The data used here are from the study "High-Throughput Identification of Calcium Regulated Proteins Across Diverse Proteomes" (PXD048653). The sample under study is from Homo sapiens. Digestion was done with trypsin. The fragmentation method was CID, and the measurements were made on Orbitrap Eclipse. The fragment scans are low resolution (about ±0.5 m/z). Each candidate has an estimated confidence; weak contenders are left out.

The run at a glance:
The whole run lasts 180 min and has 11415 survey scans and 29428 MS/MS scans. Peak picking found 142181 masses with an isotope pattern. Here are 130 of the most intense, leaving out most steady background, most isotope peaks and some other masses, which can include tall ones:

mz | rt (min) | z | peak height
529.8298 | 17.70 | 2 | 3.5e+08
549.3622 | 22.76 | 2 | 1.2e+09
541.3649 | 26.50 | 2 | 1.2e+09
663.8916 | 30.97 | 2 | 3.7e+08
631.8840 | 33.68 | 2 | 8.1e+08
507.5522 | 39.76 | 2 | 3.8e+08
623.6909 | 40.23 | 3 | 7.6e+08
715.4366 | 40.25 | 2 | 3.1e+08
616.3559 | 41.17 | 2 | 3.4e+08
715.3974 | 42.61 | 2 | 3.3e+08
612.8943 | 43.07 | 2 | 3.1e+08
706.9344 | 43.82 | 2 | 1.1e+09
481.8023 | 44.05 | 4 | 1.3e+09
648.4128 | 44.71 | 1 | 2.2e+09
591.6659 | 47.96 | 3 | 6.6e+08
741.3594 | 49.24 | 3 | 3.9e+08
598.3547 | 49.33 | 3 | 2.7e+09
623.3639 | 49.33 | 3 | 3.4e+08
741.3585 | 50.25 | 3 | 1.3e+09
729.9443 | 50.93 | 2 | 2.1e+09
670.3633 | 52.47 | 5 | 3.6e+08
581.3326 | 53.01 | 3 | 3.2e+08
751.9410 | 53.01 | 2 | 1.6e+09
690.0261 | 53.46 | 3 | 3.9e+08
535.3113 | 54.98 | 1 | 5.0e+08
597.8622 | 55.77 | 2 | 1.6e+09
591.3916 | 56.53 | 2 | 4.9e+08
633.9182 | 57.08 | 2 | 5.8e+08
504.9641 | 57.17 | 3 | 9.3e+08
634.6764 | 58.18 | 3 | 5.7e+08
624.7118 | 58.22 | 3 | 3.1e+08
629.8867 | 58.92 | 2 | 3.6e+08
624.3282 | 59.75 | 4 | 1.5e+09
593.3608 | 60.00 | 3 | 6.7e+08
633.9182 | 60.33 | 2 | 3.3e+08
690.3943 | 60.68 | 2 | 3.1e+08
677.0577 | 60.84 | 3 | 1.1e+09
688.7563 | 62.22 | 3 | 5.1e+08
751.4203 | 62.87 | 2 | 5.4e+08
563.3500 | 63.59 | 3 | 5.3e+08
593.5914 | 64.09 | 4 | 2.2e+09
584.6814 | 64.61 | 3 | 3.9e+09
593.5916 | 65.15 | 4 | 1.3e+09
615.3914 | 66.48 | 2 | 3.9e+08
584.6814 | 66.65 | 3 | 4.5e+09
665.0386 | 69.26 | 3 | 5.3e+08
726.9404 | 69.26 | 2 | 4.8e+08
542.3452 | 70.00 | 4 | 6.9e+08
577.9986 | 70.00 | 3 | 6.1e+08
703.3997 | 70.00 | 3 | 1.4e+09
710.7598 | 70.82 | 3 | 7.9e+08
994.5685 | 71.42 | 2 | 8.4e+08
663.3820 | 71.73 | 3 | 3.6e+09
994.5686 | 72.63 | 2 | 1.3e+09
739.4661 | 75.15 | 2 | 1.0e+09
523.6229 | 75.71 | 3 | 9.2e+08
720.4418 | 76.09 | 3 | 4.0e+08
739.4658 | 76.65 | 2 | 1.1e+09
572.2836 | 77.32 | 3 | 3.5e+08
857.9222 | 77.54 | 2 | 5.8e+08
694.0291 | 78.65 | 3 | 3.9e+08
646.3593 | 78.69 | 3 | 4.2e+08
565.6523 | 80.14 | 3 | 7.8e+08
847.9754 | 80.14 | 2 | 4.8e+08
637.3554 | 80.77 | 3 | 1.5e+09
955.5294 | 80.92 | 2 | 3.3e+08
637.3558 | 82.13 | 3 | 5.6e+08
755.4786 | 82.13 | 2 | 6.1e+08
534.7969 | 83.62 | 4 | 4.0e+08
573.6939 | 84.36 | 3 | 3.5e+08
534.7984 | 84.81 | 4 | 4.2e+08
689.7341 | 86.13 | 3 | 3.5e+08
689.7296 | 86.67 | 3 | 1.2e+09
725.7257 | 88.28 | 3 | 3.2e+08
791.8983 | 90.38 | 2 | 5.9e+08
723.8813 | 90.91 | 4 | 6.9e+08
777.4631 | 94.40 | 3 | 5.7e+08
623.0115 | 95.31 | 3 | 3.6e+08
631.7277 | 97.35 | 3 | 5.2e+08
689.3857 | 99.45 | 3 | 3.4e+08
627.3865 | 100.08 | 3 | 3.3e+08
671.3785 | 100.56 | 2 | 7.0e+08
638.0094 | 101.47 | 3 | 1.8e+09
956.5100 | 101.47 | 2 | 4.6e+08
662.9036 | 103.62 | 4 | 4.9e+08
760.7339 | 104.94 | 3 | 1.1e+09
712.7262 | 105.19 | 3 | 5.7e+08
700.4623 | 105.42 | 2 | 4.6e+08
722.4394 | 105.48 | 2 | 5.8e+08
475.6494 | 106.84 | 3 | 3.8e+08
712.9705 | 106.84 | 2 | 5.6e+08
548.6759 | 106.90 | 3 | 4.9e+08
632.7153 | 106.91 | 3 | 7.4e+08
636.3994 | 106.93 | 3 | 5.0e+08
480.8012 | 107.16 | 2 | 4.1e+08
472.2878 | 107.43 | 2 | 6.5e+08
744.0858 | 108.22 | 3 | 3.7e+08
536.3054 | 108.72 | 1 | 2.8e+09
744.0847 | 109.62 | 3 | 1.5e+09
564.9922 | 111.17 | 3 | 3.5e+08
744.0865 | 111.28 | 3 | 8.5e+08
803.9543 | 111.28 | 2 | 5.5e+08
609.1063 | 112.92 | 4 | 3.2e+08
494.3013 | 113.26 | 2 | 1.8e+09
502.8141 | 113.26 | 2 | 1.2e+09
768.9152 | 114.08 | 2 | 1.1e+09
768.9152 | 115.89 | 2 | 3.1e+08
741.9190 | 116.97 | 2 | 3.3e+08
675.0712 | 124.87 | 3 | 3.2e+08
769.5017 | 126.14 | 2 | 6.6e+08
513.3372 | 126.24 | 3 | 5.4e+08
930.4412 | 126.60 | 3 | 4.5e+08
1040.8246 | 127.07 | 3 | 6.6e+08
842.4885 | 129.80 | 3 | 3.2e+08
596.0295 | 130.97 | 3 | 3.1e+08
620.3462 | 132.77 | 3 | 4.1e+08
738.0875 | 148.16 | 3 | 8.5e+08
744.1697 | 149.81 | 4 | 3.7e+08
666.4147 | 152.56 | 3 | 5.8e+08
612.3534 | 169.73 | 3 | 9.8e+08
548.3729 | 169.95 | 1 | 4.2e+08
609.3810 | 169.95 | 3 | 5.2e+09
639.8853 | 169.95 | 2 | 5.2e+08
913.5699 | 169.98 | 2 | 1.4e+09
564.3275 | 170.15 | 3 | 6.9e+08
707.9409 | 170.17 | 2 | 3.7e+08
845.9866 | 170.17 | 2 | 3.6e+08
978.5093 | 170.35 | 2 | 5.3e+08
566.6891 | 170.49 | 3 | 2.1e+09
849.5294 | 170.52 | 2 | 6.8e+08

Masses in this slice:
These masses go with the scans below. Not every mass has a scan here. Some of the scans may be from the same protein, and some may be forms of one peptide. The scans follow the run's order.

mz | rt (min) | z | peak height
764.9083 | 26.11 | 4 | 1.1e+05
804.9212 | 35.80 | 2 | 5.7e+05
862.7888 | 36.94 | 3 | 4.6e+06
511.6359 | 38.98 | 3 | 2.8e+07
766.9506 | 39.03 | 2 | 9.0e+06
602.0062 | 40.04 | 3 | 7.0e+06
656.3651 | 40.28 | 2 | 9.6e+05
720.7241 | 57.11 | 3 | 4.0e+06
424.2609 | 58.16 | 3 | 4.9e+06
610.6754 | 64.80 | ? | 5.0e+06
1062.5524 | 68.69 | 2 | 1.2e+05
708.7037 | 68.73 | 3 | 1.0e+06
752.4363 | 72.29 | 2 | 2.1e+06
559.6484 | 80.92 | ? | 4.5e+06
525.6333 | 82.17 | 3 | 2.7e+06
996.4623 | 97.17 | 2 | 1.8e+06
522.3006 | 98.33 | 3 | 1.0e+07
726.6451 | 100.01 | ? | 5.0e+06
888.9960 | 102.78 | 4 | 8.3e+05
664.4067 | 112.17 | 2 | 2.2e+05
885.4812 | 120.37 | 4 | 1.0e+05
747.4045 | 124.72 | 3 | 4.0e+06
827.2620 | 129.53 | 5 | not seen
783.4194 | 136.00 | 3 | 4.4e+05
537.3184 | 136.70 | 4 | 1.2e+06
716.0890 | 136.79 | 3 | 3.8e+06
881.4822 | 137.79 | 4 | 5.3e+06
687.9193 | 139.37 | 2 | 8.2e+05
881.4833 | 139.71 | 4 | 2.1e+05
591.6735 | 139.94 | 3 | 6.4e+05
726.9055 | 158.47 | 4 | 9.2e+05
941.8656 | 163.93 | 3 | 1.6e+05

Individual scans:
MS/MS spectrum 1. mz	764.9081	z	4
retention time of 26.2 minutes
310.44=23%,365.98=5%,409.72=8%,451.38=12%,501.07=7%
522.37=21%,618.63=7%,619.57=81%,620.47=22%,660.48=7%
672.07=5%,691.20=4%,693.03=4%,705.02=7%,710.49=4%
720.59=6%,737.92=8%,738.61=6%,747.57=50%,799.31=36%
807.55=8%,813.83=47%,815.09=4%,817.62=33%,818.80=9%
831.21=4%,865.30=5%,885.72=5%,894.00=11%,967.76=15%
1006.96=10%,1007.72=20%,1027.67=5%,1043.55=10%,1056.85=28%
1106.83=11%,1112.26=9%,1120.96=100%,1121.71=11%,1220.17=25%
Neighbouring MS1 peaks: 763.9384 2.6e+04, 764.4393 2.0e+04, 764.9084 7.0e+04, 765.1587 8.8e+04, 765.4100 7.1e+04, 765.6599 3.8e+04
Matched peaks: [(451.38, "y1 +K(tmtpro)"), (522.37, "y2 +A"), (619.57, "y3 +P"), (310.44, "y3++"), (720.59, "y4 +T"), (817.62, "y5 +P"), (409.72, "y5++"), (815.09, "b11++"), (894.00, "b13++ +GT"), (1006.96, "b15++ +PE"), (1056.85, "b16++ +V"), (705.02, "b16+++"), (1120.96, "b17++ +Q"), (747.57, "b17+++"), (813.83, "b19+++ +PT"), (1027.67, "y7-NH3"), (620.47, "y3 iso1"), (818.80, "y5 iso1")]
Proposed peptides: {"(tmtpro)-ERPSTC(cam)PPRDQGTPEVQPTPAK(tmtpro)": 0.99}
From: ATP-dependent DNA helicase Q5 (RECQL5, O94762)

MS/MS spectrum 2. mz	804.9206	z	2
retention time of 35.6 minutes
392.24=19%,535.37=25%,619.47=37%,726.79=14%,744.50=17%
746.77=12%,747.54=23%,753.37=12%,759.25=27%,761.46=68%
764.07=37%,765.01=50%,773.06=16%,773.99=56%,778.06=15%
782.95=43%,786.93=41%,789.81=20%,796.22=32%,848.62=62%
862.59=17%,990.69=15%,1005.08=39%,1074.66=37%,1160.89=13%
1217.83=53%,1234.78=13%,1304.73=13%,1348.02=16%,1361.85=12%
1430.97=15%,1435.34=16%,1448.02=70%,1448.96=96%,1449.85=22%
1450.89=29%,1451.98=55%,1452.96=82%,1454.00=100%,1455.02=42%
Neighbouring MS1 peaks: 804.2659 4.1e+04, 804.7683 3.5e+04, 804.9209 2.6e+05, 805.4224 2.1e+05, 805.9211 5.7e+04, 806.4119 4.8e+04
Matched peaks: [(535.37, "y4"), (761.46, "y6 +PE"), (862.59, "y7 +T"), (990.69, "y8 +Q"), (1217.83, "y11 +GGL"), (392.24, "b1 +(tmtpro)-S"), (619.47, "b4 +GGL"), (747.54, "b5 +Q"), (848.62, "b6 +T"), (1074.66, "b8 +PE"), (1234.78, "b9 +C(cam)"), (744.50, "y6-NH3"), (796.22, "parent-H2O++")]
Proposed peptides: {"(tmtpro)-SGGLQTPEC(cam)LSR": 0.99}
From: Forkhead box protein K1 (FOXK1, P85037)

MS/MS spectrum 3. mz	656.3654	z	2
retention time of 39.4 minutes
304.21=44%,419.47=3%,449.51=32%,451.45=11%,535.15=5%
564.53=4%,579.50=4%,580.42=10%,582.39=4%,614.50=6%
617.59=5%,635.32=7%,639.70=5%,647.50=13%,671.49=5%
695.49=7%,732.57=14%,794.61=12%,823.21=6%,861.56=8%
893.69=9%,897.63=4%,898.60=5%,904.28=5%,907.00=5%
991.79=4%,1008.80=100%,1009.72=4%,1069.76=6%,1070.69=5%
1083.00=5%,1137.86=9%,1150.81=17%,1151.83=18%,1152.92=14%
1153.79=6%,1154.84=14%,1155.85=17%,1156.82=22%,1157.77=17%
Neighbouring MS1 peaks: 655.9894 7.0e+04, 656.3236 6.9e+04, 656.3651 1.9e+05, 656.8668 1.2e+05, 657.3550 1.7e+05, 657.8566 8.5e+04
Matched peaks: [(304.21, "y2 +ER"), (617.59, "y5 +VVD"), (582.39, "b2 +(tmtpro)-NY"), (695.49, "b3 +I"), (794.61, "b4 +V"), (1008.80, "b6 +VD"), (1137.86, "b7 +E"), (564.53, "b2-H2O"), (991.79, "b6-NH3"), (893.69, "y7 or b5"), (647.50, "parent-H2O++"), (1009.72, "b6 iso1")]
Proposed peptides: {"(tmtpro)-NYIVVDER": 0.99}
From: Unconventional myosin-XVIIIa (MYO18A, Q92614)

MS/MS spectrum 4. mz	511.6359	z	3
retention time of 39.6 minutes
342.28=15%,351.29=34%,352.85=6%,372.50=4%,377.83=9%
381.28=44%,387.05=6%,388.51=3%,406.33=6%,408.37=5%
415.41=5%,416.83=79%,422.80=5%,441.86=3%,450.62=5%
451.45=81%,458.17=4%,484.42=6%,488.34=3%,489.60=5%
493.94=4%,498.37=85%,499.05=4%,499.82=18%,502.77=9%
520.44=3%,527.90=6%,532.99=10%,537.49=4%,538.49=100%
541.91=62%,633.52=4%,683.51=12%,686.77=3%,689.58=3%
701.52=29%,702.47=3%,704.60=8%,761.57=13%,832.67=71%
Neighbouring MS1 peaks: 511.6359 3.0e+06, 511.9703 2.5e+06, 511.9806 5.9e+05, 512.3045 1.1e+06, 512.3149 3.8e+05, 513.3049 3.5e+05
Matched peaks: [(451.45, "y1 +K(tmtpro)"), (538.49, "y2 +S"), (701.52, "y3 +Y"), (351.29, "y3++"), (387.05, "y4++ +A"), (415.41, "y5++ +G"), (633.52, "b3 +(tmtpro)-TLN"), (704.60, "b4 +A"), (352.85, "b4++"), (761.57, "b5 +G"), (381.28, "b5++"), (832.67, "b6 +A"), (416.83, "b6++"), (498.37, "b7++ +Y"), (541.91, "b8++ +S"), (520.44, "y2-H2O"), (683.51, "y3-H2O"), (377.83, "y4-H2O++"), (532.99, "b8-H2O++"), (702.47, "y3 iso1")]
Proposed peptides: {"(tmtpro)-TLNAGAYSK(tmtpro)": 0.99}
From: Palmitoyl-protein thioesterase 1 (PPT1, P50897)

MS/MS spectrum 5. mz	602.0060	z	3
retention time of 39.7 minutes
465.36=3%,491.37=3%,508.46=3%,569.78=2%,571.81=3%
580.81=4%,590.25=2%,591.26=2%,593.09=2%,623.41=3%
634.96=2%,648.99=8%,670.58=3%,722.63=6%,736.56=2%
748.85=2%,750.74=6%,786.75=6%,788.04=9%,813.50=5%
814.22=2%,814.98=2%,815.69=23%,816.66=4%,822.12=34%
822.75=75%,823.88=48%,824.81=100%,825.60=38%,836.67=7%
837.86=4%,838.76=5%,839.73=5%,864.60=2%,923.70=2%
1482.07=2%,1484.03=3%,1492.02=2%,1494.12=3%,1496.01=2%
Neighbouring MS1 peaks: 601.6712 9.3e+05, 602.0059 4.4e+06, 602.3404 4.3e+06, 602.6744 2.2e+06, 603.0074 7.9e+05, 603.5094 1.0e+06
Matched peaks: [(591.26, "y7++"), (634.96, "y8++ +S"), (670.58, "y9++ +A"), (465.36, "b1 +(tmtpro)-C(cam)"), (623.41, "b3 +AS"), (736.56, "b4 +I"), (864.60, "b5 +Q"), (648.99, "b6++ +K(tmtpro)"), (722.63, "b7++ +F"), (815.69, "b9++ +GE"), (491.37, "y4-NH3")]
Proposed peptides: {"(tmtpro)-C(cam)ASIQK(tmtpro)FGER": 0.75, "(tmtpro)-C(cam)ASLQK(tmtpro)FGER": 0.15}
I/L variants: identical fragment masses.
From: Albumin (ALB, P02769, Bos taurus), a common contaminant

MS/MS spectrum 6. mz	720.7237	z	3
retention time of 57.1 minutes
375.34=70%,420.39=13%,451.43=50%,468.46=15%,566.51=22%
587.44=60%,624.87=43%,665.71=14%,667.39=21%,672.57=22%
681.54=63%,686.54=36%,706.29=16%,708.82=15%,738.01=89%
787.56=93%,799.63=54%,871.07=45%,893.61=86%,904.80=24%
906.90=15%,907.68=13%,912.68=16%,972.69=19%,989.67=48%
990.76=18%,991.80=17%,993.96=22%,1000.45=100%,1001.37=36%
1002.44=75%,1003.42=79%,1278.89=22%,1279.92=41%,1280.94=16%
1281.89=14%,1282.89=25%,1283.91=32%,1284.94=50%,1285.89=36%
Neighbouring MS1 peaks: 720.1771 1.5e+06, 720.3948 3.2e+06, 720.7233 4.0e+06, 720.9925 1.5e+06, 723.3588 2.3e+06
Matched peaks: [(375.34, "y3 +SLR"), (587.44, "y5 +PD"), (686.54, "y6 +V"), (799.63, "y7 +L"), (912.68, "y8 +L"), (871.07, "y16++"), (420.39, "b1 +(tmtpro)-D"), (624.87, "b9++"), (681.54, "b10++ +L"), (738.01, "b11++ +L"), (787.56, "b12++ +V"), (893.61, "b14++ +PD"), (993.96, "b16++ +SL"), (672.57, "b10-H2O++")]
Proposed peptides: {"(tmtpro)-DREPGTSNSLLVPDSLR": 0.90}
From: Transducin-like enhancer protein 1 (TLE1, Q04724)

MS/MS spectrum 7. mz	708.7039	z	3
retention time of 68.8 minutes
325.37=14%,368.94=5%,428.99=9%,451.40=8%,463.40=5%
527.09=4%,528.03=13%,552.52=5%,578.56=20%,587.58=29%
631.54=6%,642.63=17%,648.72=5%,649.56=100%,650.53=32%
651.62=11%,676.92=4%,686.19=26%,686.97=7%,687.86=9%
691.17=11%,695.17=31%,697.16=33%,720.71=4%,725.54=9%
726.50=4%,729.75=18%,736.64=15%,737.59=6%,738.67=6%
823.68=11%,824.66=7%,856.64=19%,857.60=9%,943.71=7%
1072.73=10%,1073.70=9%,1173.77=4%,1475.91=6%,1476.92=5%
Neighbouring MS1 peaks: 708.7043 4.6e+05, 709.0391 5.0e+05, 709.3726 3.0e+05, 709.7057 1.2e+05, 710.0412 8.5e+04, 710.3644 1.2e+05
Matched peaks: [(451.40, "y1 +K(tmtpro)"), (552.52, "y2 +T"), (649.56, "y3 +P"), (325.37, "y3++"), (736.64, "y4 +S"), (368.94, "y4++"), (823.68, "y5 +S"), (527.09, "y7++ +TQ"), (725.54, "b3 +(tmtpro)-C(cam)IF"), (856.64, "b4 +M"), (428.99, "b4++"), (943.71, "b5 +S"), (1072.73, "b6 +E"), (1173.77, "b7 +T"), (587.58, "b7++"), (695.17, "b9++ +QS"), (1475.91, "b10 +S"), (738.67, "b10++"), (631.54, "y3-H2O"), (528.03, "b6-H2O++"), (642.63, "b8-H2O++"), (686.19, "b9-H2O++"), (729.75, "b10-H2O++"), (578.56, "b2 or b7-H2O++"), (650.53, "y3 iso1"), (726.50, "b3 iso1"), (737.59, "y4 iso1"), (824.66, "y5 iso1"), (857.60, "b4 iso1"), (1073.70, "b6 iso1"), (1476.92, "b10 iso1")]
Proposed peptides: {"(tmtpro)-C(cam)IFMSETQSSPTK(tmtpro)": 0.99}
From: E3 SUMO-protein ligase PIAS2 (PIAS2, O75928)

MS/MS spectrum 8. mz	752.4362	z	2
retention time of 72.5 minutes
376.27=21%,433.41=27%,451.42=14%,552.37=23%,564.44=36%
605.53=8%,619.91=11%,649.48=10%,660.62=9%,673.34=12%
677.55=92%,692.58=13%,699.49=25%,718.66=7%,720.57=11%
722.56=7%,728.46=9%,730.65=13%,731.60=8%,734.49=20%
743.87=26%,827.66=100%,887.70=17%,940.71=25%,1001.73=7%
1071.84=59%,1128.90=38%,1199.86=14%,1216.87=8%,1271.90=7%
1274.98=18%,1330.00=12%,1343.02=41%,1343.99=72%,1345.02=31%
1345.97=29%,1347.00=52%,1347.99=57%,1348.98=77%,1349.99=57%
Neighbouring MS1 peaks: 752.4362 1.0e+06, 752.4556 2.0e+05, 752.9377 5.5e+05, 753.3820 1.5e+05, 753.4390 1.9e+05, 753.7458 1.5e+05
Matched peaks: [(730.65, "y6"), (827.66, "y7 +P"), (940.71, "y8 +L"), (1071.84, "y9 +M"), (433.41, "b1 +(tmtpro)-Q"), (564.44, "b2 +M"), (677.55, "b3 +L"), (887.70, "b5 +PL"), (1001.73, "b6 +N"), (1216.87, "b8 +TN"), (1330.00, "b9 +I"), (660.62, "b3-NH3"), (1199.86, "b8-NH3"), (649.48, "a3"), (743.87, "parent-H2O++"), (731.60, "y6 iso1")]
Proposed peptides: {"(tmtpro)-QMLPLNTNIR": 0.99}
From: Exportin-1 (XPO1, O14980)

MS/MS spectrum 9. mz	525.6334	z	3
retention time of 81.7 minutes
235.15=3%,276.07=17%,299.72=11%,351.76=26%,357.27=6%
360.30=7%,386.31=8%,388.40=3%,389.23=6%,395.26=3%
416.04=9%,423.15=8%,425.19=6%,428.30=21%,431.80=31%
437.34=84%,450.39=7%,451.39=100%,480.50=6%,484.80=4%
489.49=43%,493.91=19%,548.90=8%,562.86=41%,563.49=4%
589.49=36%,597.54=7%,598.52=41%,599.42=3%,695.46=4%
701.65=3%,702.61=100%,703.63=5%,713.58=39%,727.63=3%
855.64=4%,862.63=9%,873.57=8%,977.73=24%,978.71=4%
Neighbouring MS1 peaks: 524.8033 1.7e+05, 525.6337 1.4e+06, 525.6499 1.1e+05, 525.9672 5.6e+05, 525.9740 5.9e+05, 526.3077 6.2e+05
Matched peaks: [(451.39, "y1 +K(tmtpro)"), (598.52, "y2 +F"), (299.72, "y2++"), (713.58, "y3 +D"), (357.27, "y3++"), (873.57, "y4 +C(cam)"), (437.34, "y4++"), (493.91, "y5++ +I"), (589.49, "b3 +(tmtpro)-NGL"), (702.61, "b4 +I"), (351.76, "b4++"), (862.63, "b5 +C(cam)"), (431.80, "b5++"), (977.73, "b6 +D"), (489.49, "b6++"), (562.86, "b7++ +F"), (695.46, "y3-H2O"), (855.64, "y4-H2O"), (428.30, "y4-H2O++"), (423.15, "b5-H2O++"), (480.50, "b6-H2O++"), (599.42, "y2 iso1"), (703.63, "b4 iso1"), (978.71, "b6 iso1")]
Proposed peptides: {"(tmtpro)-NGLIC(cam)DFK(tmtpro)": 0.99}
From: Vasculin (GPBP1, Q86WP2)

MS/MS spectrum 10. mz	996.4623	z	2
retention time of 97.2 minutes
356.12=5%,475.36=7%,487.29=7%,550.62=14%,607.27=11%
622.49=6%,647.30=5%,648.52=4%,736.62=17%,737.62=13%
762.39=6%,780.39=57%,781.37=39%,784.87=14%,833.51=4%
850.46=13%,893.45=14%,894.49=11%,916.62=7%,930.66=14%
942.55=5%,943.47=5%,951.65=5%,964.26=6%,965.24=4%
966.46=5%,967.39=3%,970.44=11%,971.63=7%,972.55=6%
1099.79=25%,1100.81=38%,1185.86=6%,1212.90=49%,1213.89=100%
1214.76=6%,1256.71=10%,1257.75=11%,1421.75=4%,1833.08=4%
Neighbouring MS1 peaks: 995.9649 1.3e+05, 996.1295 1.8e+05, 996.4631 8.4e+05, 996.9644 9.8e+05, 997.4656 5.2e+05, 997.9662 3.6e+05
Matched peaks: [(780.39, "y6"), (893.45, "y7 +I"), (1256.71, "y10 +PHE"), (475.36, "b2 +(tmtpro)-GI"), (622.49, "b3 +F"), (736.62, "b4 +N"), (833.51, "b5 +P"), (970.44, "b6 +H"), (1099.79, "b7 +E"), (550.62, "b7++"), (1212.90, "b8 +I"), (607.27, "b8++"), (784.87, "b11++ +PEE"), (762.39, "y6-H2O"), (1421.75, "b10-NH3"), (942.55, "a6"), (971.63, "b6 iso1")]
Proposed peptides: {"(tmtpro)-GIFNPHEIPEEMC(cam)D": 0.99}
From: Exportin-1 (XPO1, O14980)

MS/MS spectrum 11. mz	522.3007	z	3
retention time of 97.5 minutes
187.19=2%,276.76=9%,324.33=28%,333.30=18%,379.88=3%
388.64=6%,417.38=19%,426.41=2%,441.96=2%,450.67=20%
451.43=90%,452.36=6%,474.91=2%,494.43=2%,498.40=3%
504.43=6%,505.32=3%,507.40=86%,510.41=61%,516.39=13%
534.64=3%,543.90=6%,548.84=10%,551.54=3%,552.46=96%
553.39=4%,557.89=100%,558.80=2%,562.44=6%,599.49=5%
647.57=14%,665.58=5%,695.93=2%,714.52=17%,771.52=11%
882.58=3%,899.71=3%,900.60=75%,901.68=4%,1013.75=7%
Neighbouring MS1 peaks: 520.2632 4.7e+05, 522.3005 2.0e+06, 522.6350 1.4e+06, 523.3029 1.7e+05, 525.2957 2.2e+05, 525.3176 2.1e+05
Matched peaks: [(451.43, "y1 +K(tmtpro)"), (552.46, "y2 +T"), (276.76, "y2++"), (665.58, "y3 +L"), (333.30, "y3++"), (426.41, "y5++ +GE"), (599.49, "b2 +(tmtpro)-FF"), (714.52, "b3 +D"), (771.52, "b4 +G"), (900.60, "b5 +E"), (450.67, "b5++"), (1013.75, "b6 +L"), (507.40, "b6++"), (647.57, "y3-H2O"), (417.38, "y5-H2O++"), (474.91, "y6-H2O++"), (882.58, "b5-H2O"), (441.96, "b5-H2O++"), (498.40, "b6-H2O++"), (516.39, "parent-H2O+++"), (553.39, "y2 iso1"), (901.68, "b5 iso1")]
Proposed peptides: {"(tmtpro)-FFDGELTK(tmtpro)": 0.99}
From: Glucosamine-6-phosphate deaminase 1 (GNPDA1, P46926)

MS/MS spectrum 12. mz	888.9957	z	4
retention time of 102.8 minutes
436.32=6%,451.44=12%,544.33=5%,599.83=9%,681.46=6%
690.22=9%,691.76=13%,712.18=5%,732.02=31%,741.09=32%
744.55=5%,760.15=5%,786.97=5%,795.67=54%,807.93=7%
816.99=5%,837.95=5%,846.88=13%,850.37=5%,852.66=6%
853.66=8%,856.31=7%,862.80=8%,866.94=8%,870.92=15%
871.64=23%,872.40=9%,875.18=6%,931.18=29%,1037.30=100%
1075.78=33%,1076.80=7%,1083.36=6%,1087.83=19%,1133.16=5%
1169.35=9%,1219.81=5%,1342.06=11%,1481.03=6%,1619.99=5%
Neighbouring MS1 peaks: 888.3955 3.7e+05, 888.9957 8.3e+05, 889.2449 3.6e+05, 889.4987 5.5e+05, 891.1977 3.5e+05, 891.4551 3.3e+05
Matched peaks: [(451.44, "y1 +K(tmtpro)"), (712.18, "y7++"), (1037.30, "y15++"), (1087.83, "y16++ +T"), (1169.35, "y17++ +Y"), (1219.81, "y18++ +T"), (862.80, "y19+++ +F"), (1342.06, "y20++ +P"), (871.64, "b5"), (436.32, "b5++"), (1481.03, "b10"), (741.09, "b10++"), (846.88, "b12++ +PD"), (853.66, "b5-H2O"), (732.02, "b10-H2O++"), (931.18, "b14++ or y13++")]
Proposed peptides: {"(tmtpro)-SHDVQPFTYTPDPAAAGALNVNVK(tmtpro)K(tmtpro)": 0.90}
From: Nuclear factor of activated T-cells 5 (NFAT5, O94916)

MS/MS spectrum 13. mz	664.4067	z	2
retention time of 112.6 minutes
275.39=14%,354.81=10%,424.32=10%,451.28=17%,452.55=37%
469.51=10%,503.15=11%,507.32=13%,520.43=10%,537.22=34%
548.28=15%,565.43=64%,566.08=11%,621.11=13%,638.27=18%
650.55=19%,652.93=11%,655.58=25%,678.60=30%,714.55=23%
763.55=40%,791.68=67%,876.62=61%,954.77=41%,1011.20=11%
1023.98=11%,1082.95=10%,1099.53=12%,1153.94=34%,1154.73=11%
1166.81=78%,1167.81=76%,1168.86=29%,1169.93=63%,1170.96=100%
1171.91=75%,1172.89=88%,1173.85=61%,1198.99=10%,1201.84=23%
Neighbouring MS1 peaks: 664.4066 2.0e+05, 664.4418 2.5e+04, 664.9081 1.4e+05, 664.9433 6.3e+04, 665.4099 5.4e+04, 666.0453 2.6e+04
Matched peaks: [(537.22, "y4"), (763.55, "y6 +LL"), (876.62, "y7 +I"), (452.55, "b1 +(tmtpro)-F"), (565.43, "b2 +I"), (678.60, "b3 +L"), (791.68, "b4 +L"), (954.77, "b5 +Y"), (1153.94, "b7 +QA"), (520.43, "y4-NH3"), (424.32, "a1"), (650.55, "a3 or y5"), (655.58, "parent-H2O++")]
Proposed peptides: {"(tmtpro)-FILLYQAR": 0.99}
From: WD repeat-containing protein 81 (WDR81, Q562E7)

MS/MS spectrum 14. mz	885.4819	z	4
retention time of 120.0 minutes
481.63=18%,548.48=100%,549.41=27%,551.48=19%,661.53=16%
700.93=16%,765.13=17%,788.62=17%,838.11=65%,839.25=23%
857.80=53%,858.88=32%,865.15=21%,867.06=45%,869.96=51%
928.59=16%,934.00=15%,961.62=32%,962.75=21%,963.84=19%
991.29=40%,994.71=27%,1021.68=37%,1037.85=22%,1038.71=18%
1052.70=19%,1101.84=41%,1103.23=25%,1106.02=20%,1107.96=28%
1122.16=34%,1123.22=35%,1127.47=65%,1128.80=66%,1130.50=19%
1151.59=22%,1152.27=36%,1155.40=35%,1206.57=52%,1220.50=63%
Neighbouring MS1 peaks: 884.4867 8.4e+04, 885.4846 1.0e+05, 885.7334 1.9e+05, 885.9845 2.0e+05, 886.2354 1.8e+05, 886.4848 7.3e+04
Matched peaks: [(661.53, "y3 +LPK(tmtpro)"), (857.80, "y5 +PV"), (1101.84, "y7 +PM(ox)"), (551.48, "y7++"), (1021.68, "b7"), (788.62, "b12++"), (838.11, "b13++ +V"), (1151.59, "b19++"), (548.48, "y2 or b2"), (858.88, "y5 iso1")]
Proposed peptides: {"(tmtpro)-ENSPAAFPDREGVPPTALFHPM(ox)PVLPK(tmtpro)": 0.90}
From: RNA polymerase II subunit A C-terminal domain phosphatase (CTDP1, Q9Y5B0)

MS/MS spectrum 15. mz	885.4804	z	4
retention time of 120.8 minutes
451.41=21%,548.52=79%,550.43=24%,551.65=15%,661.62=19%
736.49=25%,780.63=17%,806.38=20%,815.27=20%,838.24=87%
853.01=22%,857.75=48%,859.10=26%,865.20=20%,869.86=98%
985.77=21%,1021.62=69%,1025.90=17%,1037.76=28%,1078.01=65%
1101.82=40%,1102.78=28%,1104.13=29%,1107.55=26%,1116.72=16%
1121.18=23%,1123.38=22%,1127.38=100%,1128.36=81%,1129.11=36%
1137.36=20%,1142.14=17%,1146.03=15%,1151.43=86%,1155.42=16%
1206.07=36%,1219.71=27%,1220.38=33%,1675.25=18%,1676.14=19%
Same precursor as scan 14. Shared peaks include that scan's b7, b13++, b19++, y3, y5 and y7.
Matched peaks: [(451.41, "y1 +K(tmtpro)"), (548.52, "y2 +P"), (661.62, "y3 +L"), (857.75, "y5 +PV"), (1101.82, "y7 +PM(ox)"), (1021.62, "b7"), (838.24, "b13++"), (985.77, "b16++ +PPT"), (1078.01, "b18++ +AL"), (1151.43, "b19++ +F"), (1219.71, "b20++ +H"), (1142.14, "b19-H2O++"), (1102.78, "y7 iso1")]
Proposed peptides: {"(tmtpro)-ENSPAAFPDREGVPPTALFHPM(ox)PVLPK(tmtpro)": 0.90}
From: RNA polymerase II subunit A C-terminal domain phosphatase (CTDP1, Q9Y5B0)

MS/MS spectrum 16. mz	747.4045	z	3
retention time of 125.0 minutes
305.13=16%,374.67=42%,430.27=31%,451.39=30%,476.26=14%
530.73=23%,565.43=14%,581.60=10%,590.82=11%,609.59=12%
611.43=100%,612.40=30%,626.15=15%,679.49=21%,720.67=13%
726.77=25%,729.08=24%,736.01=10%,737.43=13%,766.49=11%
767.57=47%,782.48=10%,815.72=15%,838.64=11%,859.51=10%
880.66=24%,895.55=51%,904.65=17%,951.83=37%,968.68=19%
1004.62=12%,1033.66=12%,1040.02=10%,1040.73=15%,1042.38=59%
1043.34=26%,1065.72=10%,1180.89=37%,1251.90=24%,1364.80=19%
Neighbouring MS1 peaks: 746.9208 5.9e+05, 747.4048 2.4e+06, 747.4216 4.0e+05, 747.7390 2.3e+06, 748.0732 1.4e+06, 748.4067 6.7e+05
Matched peaks: [(451.39, "y1 +K(tmtpro)"), (611.43, "y2 +C(cam)"), (737.43, "y10++"), (838.64, "y12++ +SD"), (565.43, "b2 +(tmtpro)-FI"), (767.57, "b4 +SD"), (880.66, "b5 +I"), (951.83, "b6 +A"), (1065.72, "b7 +N"), (1180.89, "b8 +D"), (590.82, "b8++"), (1251.90, "b9 +A"), (1364.80, "b10 +L"), (815.72, "b12++ +QH"), (859.51, "y4-NH3"), (530.73, "y11+++ or y6++"), (612.40, "y2 iso1")]
Proposed peptides: {"(tmtpro)-FISDIANDALQHC(cam)K(tmtpro)": 0.99}
From: Transcription initiation factor TFIID subunit 10 (TAF10, Q12962)

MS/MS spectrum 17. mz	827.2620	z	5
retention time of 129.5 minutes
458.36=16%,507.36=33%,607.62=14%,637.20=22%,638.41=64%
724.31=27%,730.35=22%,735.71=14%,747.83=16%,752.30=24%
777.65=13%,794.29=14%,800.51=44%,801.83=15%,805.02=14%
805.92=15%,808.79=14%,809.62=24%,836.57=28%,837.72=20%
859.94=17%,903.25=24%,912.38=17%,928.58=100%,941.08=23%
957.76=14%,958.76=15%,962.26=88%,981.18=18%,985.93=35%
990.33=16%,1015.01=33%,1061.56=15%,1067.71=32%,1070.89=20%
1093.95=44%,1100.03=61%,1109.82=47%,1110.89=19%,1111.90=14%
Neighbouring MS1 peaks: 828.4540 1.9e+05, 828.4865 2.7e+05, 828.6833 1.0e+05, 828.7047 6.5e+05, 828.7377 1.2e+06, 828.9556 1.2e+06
Matched peaks: [(800.51, "y8"), (1109.82, "y11 +PLV"), (928.58, "y25+++"), (962.26, "y26+++ +T"), (985.93, "y27+++ +A"), (1015.01, "y28+++ +S"), (1067.71, "y30+++ +GT"), (1100.03, "y31+++ +P"), (507.36, "b2 +(tmtpro)-SD"), (638.41, "b3 +M"), (836.57, "b5 +PT"), (1110.89, "y11 iso1")]
Proposed peptides: {"(tmtpro)-SDMPTPGTSATPGLRPGLGK(tmtpro)PPAIDPLVNQAAAGLR": 0.90}
From: Transducin-like enhancer protein 1 (TLE1, Q04724)

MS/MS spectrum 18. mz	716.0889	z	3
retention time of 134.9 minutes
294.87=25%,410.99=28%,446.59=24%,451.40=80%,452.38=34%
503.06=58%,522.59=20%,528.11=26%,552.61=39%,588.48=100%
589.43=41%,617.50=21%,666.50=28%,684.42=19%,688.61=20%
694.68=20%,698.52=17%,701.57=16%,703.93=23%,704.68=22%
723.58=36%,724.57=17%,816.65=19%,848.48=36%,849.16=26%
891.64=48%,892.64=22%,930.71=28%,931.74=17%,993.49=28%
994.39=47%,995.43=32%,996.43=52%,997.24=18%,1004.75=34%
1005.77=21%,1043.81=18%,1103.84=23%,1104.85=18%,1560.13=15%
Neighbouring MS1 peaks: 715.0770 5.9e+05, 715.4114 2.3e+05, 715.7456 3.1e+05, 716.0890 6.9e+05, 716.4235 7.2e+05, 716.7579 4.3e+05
Matched peaks: [(451.40, "y1 +K(tmtpro)"), (588.48, "y2 +H"), (294.87, "y2++"), (701.57, "y3 +I"), (816.65, "y4 +D"), (930.71, "y5 +N"), (1043.81, "y6 +L"), (522.59, "y6++"), (410.99, "b5++"), (891.64, "b6 +A"), (446.59, "b6++"), (1004.75, "b7 +L"), (503.06, "b7++"), (1103.84, "b8 +V"), (552.61, "b8++"), (723.58, "b4 or b11++"), (848.48, "y13++ or b13++"), (589.43, "y2 iso1"), (892.64, "b6 iso1"), (931.74, "y5 iso1"), (1005.77, "b7 iso1"), (1104.85, "b8 iso1")]
Proposed peptides: {"(tmtpro)-FVGDPALVLNDIHK(tmtpro)": 0.99}
From: Dystroglycan 1 (DAG1, Q14118)

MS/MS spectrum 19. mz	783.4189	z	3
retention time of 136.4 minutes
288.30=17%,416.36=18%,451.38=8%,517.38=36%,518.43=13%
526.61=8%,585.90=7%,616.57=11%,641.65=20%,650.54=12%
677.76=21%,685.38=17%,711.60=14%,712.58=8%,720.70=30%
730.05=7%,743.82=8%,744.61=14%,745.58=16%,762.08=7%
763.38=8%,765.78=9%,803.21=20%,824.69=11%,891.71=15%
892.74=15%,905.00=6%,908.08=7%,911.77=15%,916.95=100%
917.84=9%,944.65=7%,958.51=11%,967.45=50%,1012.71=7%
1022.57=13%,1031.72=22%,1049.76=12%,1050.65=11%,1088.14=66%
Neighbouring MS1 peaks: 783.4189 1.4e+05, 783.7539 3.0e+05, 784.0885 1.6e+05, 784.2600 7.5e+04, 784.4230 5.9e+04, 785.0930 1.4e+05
Matched peaks: [(288.30, "y2 +IR"), (416.36, "y3 +Q"), (517.38, "y4 +T"), (616.57, "y5 +V"), (744.61, "y6 +Q"), (891.71, "y7 +F"), (1049.76, "y9 +SA"), (763.38, "y14++"), (677.76, "b4"), (824.69, "b5 +F"), (911.77, "b6 +S"), (1012.71, "b7 +T"), (585.90, "b9++ +GT"), (650.54, "b10++ +E"), (803.21, "b13++ +SAF"), (916.95, "b15++ +QV"), (967.45, "b16++ +T"), (944.65, "y8-H2O"), (641.65, "b10-H2O++"), (720.70, "b12-H2O++"), (518.43, "y4 iso1")]
Proposed peptides: {"(tmtpro)-ASTIFSTGTESAFQVTQIR": 0.99}
From: Zinc finger ZZ-type and EF-hand domain-containing protein 1 (ZZEF1, O43149)

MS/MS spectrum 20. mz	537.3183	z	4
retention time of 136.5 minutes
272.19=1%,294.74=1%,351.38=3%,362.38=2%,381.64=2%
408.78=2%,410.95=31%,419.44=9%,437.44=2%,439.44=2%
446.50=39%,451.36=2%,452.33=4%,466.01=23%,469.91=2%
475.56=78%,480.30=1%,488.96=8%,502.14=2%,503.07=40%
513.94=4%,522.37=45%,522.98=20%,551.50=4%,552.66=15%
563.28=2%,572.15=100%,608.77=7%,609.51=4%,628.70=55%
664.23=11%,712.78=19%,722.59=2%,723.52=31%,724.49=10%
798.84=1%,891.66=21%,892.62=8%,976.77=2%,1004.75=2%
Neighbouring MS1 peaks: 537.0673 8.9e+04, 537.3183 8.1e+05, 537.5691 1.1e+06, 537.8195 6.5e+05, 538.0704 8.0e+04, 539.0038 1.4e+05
The same neutral mass as scan 18, at another charge, but 2 min later. Recurring here: that scan's b5++, b6, b6++, b7, b7++, b8++ and y6++.
Matched peaks: [(351.38, "y3++ +IHK(tmtpro)"), (466.01, "y5++ +ND"), (522.37, "y6++ +L"), (572.15, "y7++ +V"), (628.70, "y8++ +L"), (419.44, "y8+++"), (664.23, "y9++ +A"), (712.78, "y10++ +P"), (475.56, "y10+++"), (452.33, "b1 +(tmtpro)-F"), (551.50, "b2 +V"), (410.95, "b5++ +GDP"), (891.66, "b6 +A"), (446.50, "b6++"), (1004.75, "b7 +L"), (503.07, "b7++"), (552.66, "b8++ +V"), (723.52, "b4 or b11++"), (892.62, "b6 iso1")]
Proposed peptides: {"(tmtpro)-FVGDPALVLNDIHK(tmtpro)": 0.99}
From: Dystroglycan 1 (DAG1, Q14118)

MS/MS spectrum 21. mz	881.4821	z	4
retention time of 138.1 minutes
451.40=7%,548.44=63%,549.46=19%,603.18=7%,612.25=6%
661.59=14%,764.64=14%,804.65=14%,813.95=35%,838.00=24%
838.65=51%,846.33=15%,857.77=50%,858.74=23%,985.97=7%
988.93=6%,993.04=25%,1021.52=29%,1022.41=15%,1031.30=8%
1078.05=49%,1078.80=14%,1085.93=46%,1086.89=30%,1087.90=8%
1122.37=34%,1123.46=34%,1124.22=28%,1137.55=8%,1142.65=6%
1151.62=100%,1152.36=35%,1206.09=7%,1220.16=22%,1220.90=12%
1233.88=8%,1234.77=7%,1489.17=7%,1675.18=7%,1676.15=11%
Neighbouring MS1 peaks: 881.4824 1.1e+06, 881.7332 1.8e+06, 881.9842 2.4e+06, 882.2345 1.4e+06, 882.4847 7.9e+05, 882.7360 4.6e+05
Against scan 15, the neutral mass is about 15.99 Da lighter. The peaks in common include that scan's b13++, b16++, b18++, y1, y3 and y5. Moved by the same mass: scan 15's y7 to 1085.93.
Matched peaks: [(451.40, "y1 +K(tmtpro)"), (661.59, "y3 +LP"), (857.77, "y5 +PV"), (988.93, "y6 +M"), (1085.93, "y7 +P"), (612.25, "y8++ +H"), (1233.88, "b9"), (1675.18, "b13"), (838.00, "b13++"), (985.97, "b16++ +PPT"), (1078.05, "b18++ +AL"), (548.44, "y2 or b2"), (858.74, "y5 iso1"), (1086.89, "y7 iso1"), (1234.77, "b9 iso1")]
Proposed peptides: {"(tmtpro)-ENSPAAFPDREGVPPTALFHPMPVLPK(tmtpro)": 0.90}
From: RNA polymerase II subunit A C-terminal domain phosphatase (CTDP1, Q9Y5B0)

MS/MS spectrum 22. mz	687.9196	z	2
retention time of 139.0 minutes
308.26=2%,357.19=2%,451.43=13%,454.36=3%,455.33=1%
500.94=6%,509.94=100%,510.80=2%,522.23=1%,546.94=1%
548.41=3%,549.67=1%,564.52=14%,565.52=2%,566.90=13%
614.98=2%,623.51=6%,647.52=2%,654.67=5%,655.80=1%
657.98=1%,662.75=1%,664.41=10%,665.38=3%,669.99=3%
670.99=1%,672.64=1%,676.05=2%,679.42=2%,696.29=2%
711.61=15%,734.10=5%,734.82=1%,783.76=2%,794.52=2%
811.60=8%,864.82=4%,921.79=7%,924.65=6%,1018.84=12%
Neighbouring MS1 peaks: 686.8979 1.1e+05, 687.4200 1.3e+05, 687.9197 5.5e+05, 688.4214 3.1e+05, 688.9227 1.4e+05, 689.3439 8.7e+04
Matched peaks: [(451.43, "y1 +K(tmtpro)"), (564.52, "y2 +L"), (711.61, "y3 +F"), (921.79, "y5 +PI"), (1018.84, "y6 +P"), (509.94, "y6++"), (566.90, "y7++ +N"), (623.51, "y8++ +L"), (454.36, "b4"), (664.41, "b6 +PI"), (811.60, "b7 +F"), (924.65, "b8 +L"), (647.52, "b6-NH3"), (455.33, "b4 iso1"), (565.52, "y2 iso1"), (665.38, "b6 iso1")]
Proposed peptides: {"(ac)-SLNPPIFLK(tmtpro)": 0.99}
From: tRNA-uridine aminocarboxypropyltransferase 1 (DTWD1, Q8N5C7)

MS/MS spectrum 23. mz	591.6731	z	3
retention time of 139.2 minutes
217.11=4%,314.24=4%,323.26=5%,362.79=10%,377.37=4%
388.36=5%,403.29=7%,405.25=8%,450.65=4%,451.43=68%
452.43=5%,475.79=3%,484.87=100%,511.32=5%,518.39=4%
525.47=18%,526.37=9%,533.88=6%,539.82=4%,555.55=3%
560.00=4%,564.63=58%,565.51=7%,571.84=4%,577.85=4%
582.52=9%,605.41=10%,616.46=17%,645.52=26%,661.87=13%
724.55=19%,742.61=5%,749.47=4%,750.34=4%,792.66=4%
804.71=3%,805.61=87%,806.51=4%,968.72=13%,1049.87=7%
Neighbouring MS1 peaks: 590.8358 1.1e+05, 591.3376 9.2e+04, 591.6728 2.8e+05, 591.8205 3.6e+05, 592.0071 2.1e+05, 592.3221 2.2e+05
Matched peaks: [(451.43, "y1 +K(tmtpro)"), (564.63, "y2 +L"), (724.55, "y3 +C(cam)"), (362.79, "y3++"), (968.72, "y5 +PF"), (484.87, "y5++"), (645.52, "b3 +(tmtpro)-NLL"), (805.61, "b4 +C(cam)"), (403.29, "b4++"), (525.47, "b6++ +PF"), (605.41, "b7++ +C(cam)"), (661.87, "b8++ +L"), (452.43, "y1 iso1"), (565.51, "y2 iso1"), (806.51, "b4 iso1")]
Proposed peptides: {"(tmtpro)-NLLC(cam)PFC(cam)LK(tmtpro)": 0.99}
From: Zinc finger protein 280B (ZNF280B, Q86YH2) (or a close relative)

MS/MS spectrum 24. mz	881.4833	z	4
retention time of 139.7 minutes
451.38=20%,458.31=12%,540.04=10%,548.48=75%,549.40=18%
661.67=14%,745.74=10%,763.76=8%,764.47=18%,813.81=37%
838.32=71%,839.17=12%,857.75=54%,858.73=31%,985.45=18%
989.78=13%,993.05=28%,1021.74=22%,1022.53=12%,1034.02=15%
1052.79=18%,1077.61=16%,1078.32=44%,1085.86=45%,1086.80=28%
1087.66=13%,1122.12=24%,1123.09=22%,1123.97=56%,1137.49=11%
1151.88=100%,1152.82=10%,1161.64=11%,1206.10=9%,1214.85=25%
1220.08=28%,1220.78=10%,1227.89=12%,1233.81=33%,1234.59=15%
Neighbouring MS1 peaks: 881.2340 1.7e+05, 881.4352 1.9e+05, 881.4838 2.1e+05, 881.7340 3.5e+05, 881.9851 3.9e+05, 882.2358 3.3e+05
The same precursor as scan 21, but 2 min later. Shared peaks include scan 21's b9, b13++, b18++, y1, y3, y5 and y7.
Matched peaks: [(451.38, "y1 +K(tmtpro)"), (661.67, "y3 +LP"), (857.75, "y5 +PV"), (1085.86, "y7 +PM"), (764.47, "y18+++"), (1233.81, "b9"), (838.32, "b13++"), (1077.61, "b18++"), (1220.08, "b20++ +FH"), (813.81, "b20+++"), (548.48, "b2 or y2"), (858.73, "y5 iso1"), (1086.80, "y7 iso1")]
Proposed peptides: {"(tmtpro)-ENSPAAFPDREGVPPTALFHPMPVLPK(tmtpro)": 0.90}
From: RNA polymerase II subunit A C-terminal domain phosphatase (CTDP1, Q9Y5B0)

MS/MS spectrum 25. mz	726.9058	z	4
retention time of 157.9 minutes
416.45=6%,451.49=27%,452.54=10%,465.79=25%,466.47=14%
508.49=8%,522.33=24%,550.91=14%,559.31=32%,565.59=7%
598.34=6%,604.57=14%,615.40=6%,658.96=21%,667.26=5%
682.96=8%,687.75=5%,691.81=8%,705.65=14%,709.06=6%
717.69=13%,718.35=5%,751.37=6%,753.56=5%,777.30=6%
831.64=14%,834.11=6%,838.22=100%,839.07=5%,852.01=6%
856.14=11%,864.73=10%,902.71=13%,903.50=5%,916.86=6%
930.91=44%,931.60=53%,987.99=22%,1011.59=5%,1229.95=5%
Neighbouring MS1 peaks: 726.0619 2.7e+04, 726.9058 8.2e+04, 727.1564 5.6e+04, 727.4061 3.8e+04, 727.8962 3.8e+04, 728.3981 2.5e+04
Matched peaks: [(451.49, "y1 +K(tmtpro)"), (838.22, "y11++"), (559.31, "y11+++"), (987.99, "y14++ +IGE"), (658.96, "y14+++"), (604.57, "b3 +(tmtpro)-LGE"), (717.69, "b4 +I"), (831.64, "b5 +N"), (1229.95, "b9"), (902.71, "y12++ or a6"), (930.91, "y13++ or b6"), (452.54, "y1 iso1")]
Proposed peptides: {"(tmtpro)-LGEINVIGEPFLNVNC(cam)EHIK(tmtpro) isolated at M+1": 0.90}

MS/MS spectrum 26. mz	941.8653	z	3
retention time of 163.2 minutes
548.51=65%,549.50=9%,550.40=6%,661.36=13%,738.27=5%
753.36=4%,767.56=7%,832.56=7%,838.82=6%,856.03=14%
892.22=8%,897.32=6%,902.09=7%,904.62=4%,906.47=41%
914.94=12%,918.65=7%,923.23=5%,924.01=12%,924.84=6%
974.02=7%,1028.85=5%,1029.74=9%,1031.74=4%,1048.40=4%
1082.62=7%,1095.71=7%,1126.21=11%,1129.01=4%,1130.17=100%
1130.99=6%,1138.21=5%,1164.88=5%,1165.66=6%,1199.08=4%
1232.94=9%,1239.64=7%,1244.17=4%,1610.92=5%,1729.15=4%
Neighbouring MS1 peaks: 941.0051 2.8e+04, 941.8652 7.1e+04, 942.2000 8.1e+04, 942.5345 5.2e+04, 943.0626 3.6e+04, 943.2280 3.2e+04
Matched peaks: [(548.51, "y2 +PK(tmtpro)"), (661.36, "y3 +I"), (1095.71, "y7"), (906.47, "b6"), (1729.15, "b14"), (914.94, "b15++ +V"), (1031.74, "b17++ +AY"), (902.09, "y14-H2O++"), (1610.92, "b13-NH3"), (856.03, "b14-H2O++"), (549.50, "y2 iso1")]
Proposed peptides: {"(tmtpro)-NFSGPVPDLPEGITVAYTIPK(tmtpro)": 0.60}
From: Ubiquitin-like modifier-activating enzyme 5 (UBA5, Q9GZZ9), if the peptide is right

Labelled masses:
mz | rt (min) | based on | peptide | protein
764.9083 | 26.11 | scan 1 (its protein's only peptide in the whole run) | (tmtpro)-ERPSTC(cam)PPRDQGTPEVQPTPAK(tmtpro) | RECQL5 (rests on one peptide)
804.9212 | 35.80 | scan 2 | (tmtpro)-SGGLQTPEC(cam)LSR | FOXK1
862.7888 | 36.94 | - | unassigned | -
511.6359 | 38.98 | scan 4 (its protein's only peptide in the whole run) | (tmtpro)-TLNAGAYSK(tmtpro) | PPT1 (rests on one peptide)
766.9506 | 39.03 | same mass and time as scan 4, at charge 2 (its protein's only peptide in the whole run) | (tmtpro)-TLNAGAYSK(tmtpro) | PPT1 (rests on one peptide)
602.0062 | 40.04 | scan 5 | (tmtpro)-C(cam)ASIQK(tmtpro)FGER (I or L uncertain) | ALB of Bos taurus, a contaminant
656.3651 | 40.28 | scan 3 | (tmtpro)-NYIVVDER | MYO18A
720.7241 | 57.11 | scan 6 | (tmtpro)-DREPGTSNSLLVPDSLR | TLE1
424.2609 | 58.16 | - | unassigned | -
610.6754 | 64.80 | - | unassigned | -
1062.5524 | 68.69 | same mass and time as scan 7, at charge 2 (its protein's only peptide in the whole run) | (tmtpro)-C(cam)IFMSETQSSPTK(tmtpro) | PIAS2 (rests on one peptide)
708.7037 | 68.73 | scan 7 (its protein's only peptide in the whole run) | (tmtpro)-C(cam)IFMSETQSSPTK(tmtpro) | PIAS2 (rests on one peptide)
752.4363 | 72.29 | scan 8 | (tmtpro)-QMLPLNTNIR | XPO1
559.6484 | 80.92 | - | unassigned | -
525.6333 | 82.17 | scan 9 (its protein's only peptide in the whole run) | (tmtpro)-NGLIC(cam)DFK(tmtpro) | GPBP1 (rests on one peptide)
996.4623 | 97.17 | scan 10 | (tmtpro)-GIFNPHEIPEEMC(cam)D | XPO1
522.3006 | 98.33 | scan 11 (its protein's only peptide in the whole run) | (tmtpro)-FFDGELTK(tmtpro) | GNPDA1 (rests on one peptide)
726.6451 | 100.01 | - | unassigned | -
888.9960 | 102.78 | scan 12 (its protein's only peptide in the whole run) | (tmtpro)-SHDVQPFTYTPDPAAAGALNVNVK(tmtpro)K(tmtpro) | NFAT5 (rests on one peptide)
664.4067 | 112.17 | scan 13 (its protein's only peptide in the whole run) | (tmtpro)-FILLYQAR | WDR81 (rests on one peptide)
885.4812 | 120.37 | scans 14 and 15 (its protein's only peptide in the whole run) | (tmtpro)-ENSPAAFPDREGVPPTALFHPM(ox)PVLPK(tmtpro) | CTDP1 (rests on one peptide)
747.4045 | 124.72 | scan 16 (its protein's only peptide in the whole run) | (tmtpro)-FISDIANDALQHC(cam)K(tmtpro) | TAF10 (rests on one peptide)
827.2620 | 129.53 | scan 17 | (tmtpro)-SDMPTPGTSATPGLRPGLGK(tmtpro)PPAIDPLVNQAAAGLR | TLE1
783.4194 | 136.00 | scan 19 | (tmtpro)-ASTIFSTGTESAFQVTQIR | ZZEF1
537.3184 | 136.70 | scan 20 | (tmtpro)-FVGDPALVLNDIHK(tmtpro) | DAG1
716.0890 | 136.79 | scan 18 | (tmtpro)-FVGDPALVLNDIHK(tmtpro) | DAG1
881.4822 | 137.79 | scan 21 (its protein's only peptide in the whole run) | (tmtpro)-ENSPAAFPDREGVPPTALFHPMPVLPK(tmtpro) | CTDP1 (rests on one peptide)
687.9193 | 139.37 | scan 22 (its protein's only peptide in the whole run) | (ac)-SLNPPIFLK(tmtpro) | DTWD1 (rests on one peptide)
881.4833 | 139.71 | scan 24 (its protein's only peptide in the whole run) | (tmtpro)-ENSPAAFPDREGVPPTALFHPMPVLPK(tmtpro) | CTDP1 (rests on one peptide)
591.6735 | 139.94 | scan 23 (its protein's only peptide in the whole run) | (tmtpro)-NLLC(cam)PFC(cam)LK(tmtpro) | ZNF280B (or a close relative) (rests on one peptide)
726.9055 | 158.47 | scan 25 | (tmtpro)-LGEINVIGEPFLNVNC(cam)EHIK(tmtpro) isolated at M+1 | -
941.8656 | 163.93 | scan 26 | (tmtpro)-NFSGPVPDLPEGITVAYTIPK(tmtpro) (uncertain) | UBA5, if the peptide is right

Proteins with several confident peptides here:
- Scans 6 and 17: 2 peptides of Transducin-like enhancer protein 1 (TLE1, Q04724). These scans cover residues 193-209 and 324-359 of its 770 residues.
- Scans 8 and 10: 2 peptides of Exportin-1 (XPO1, O14980). These scans cover residues 296-305 and 1058-1071 of its 1071 residues.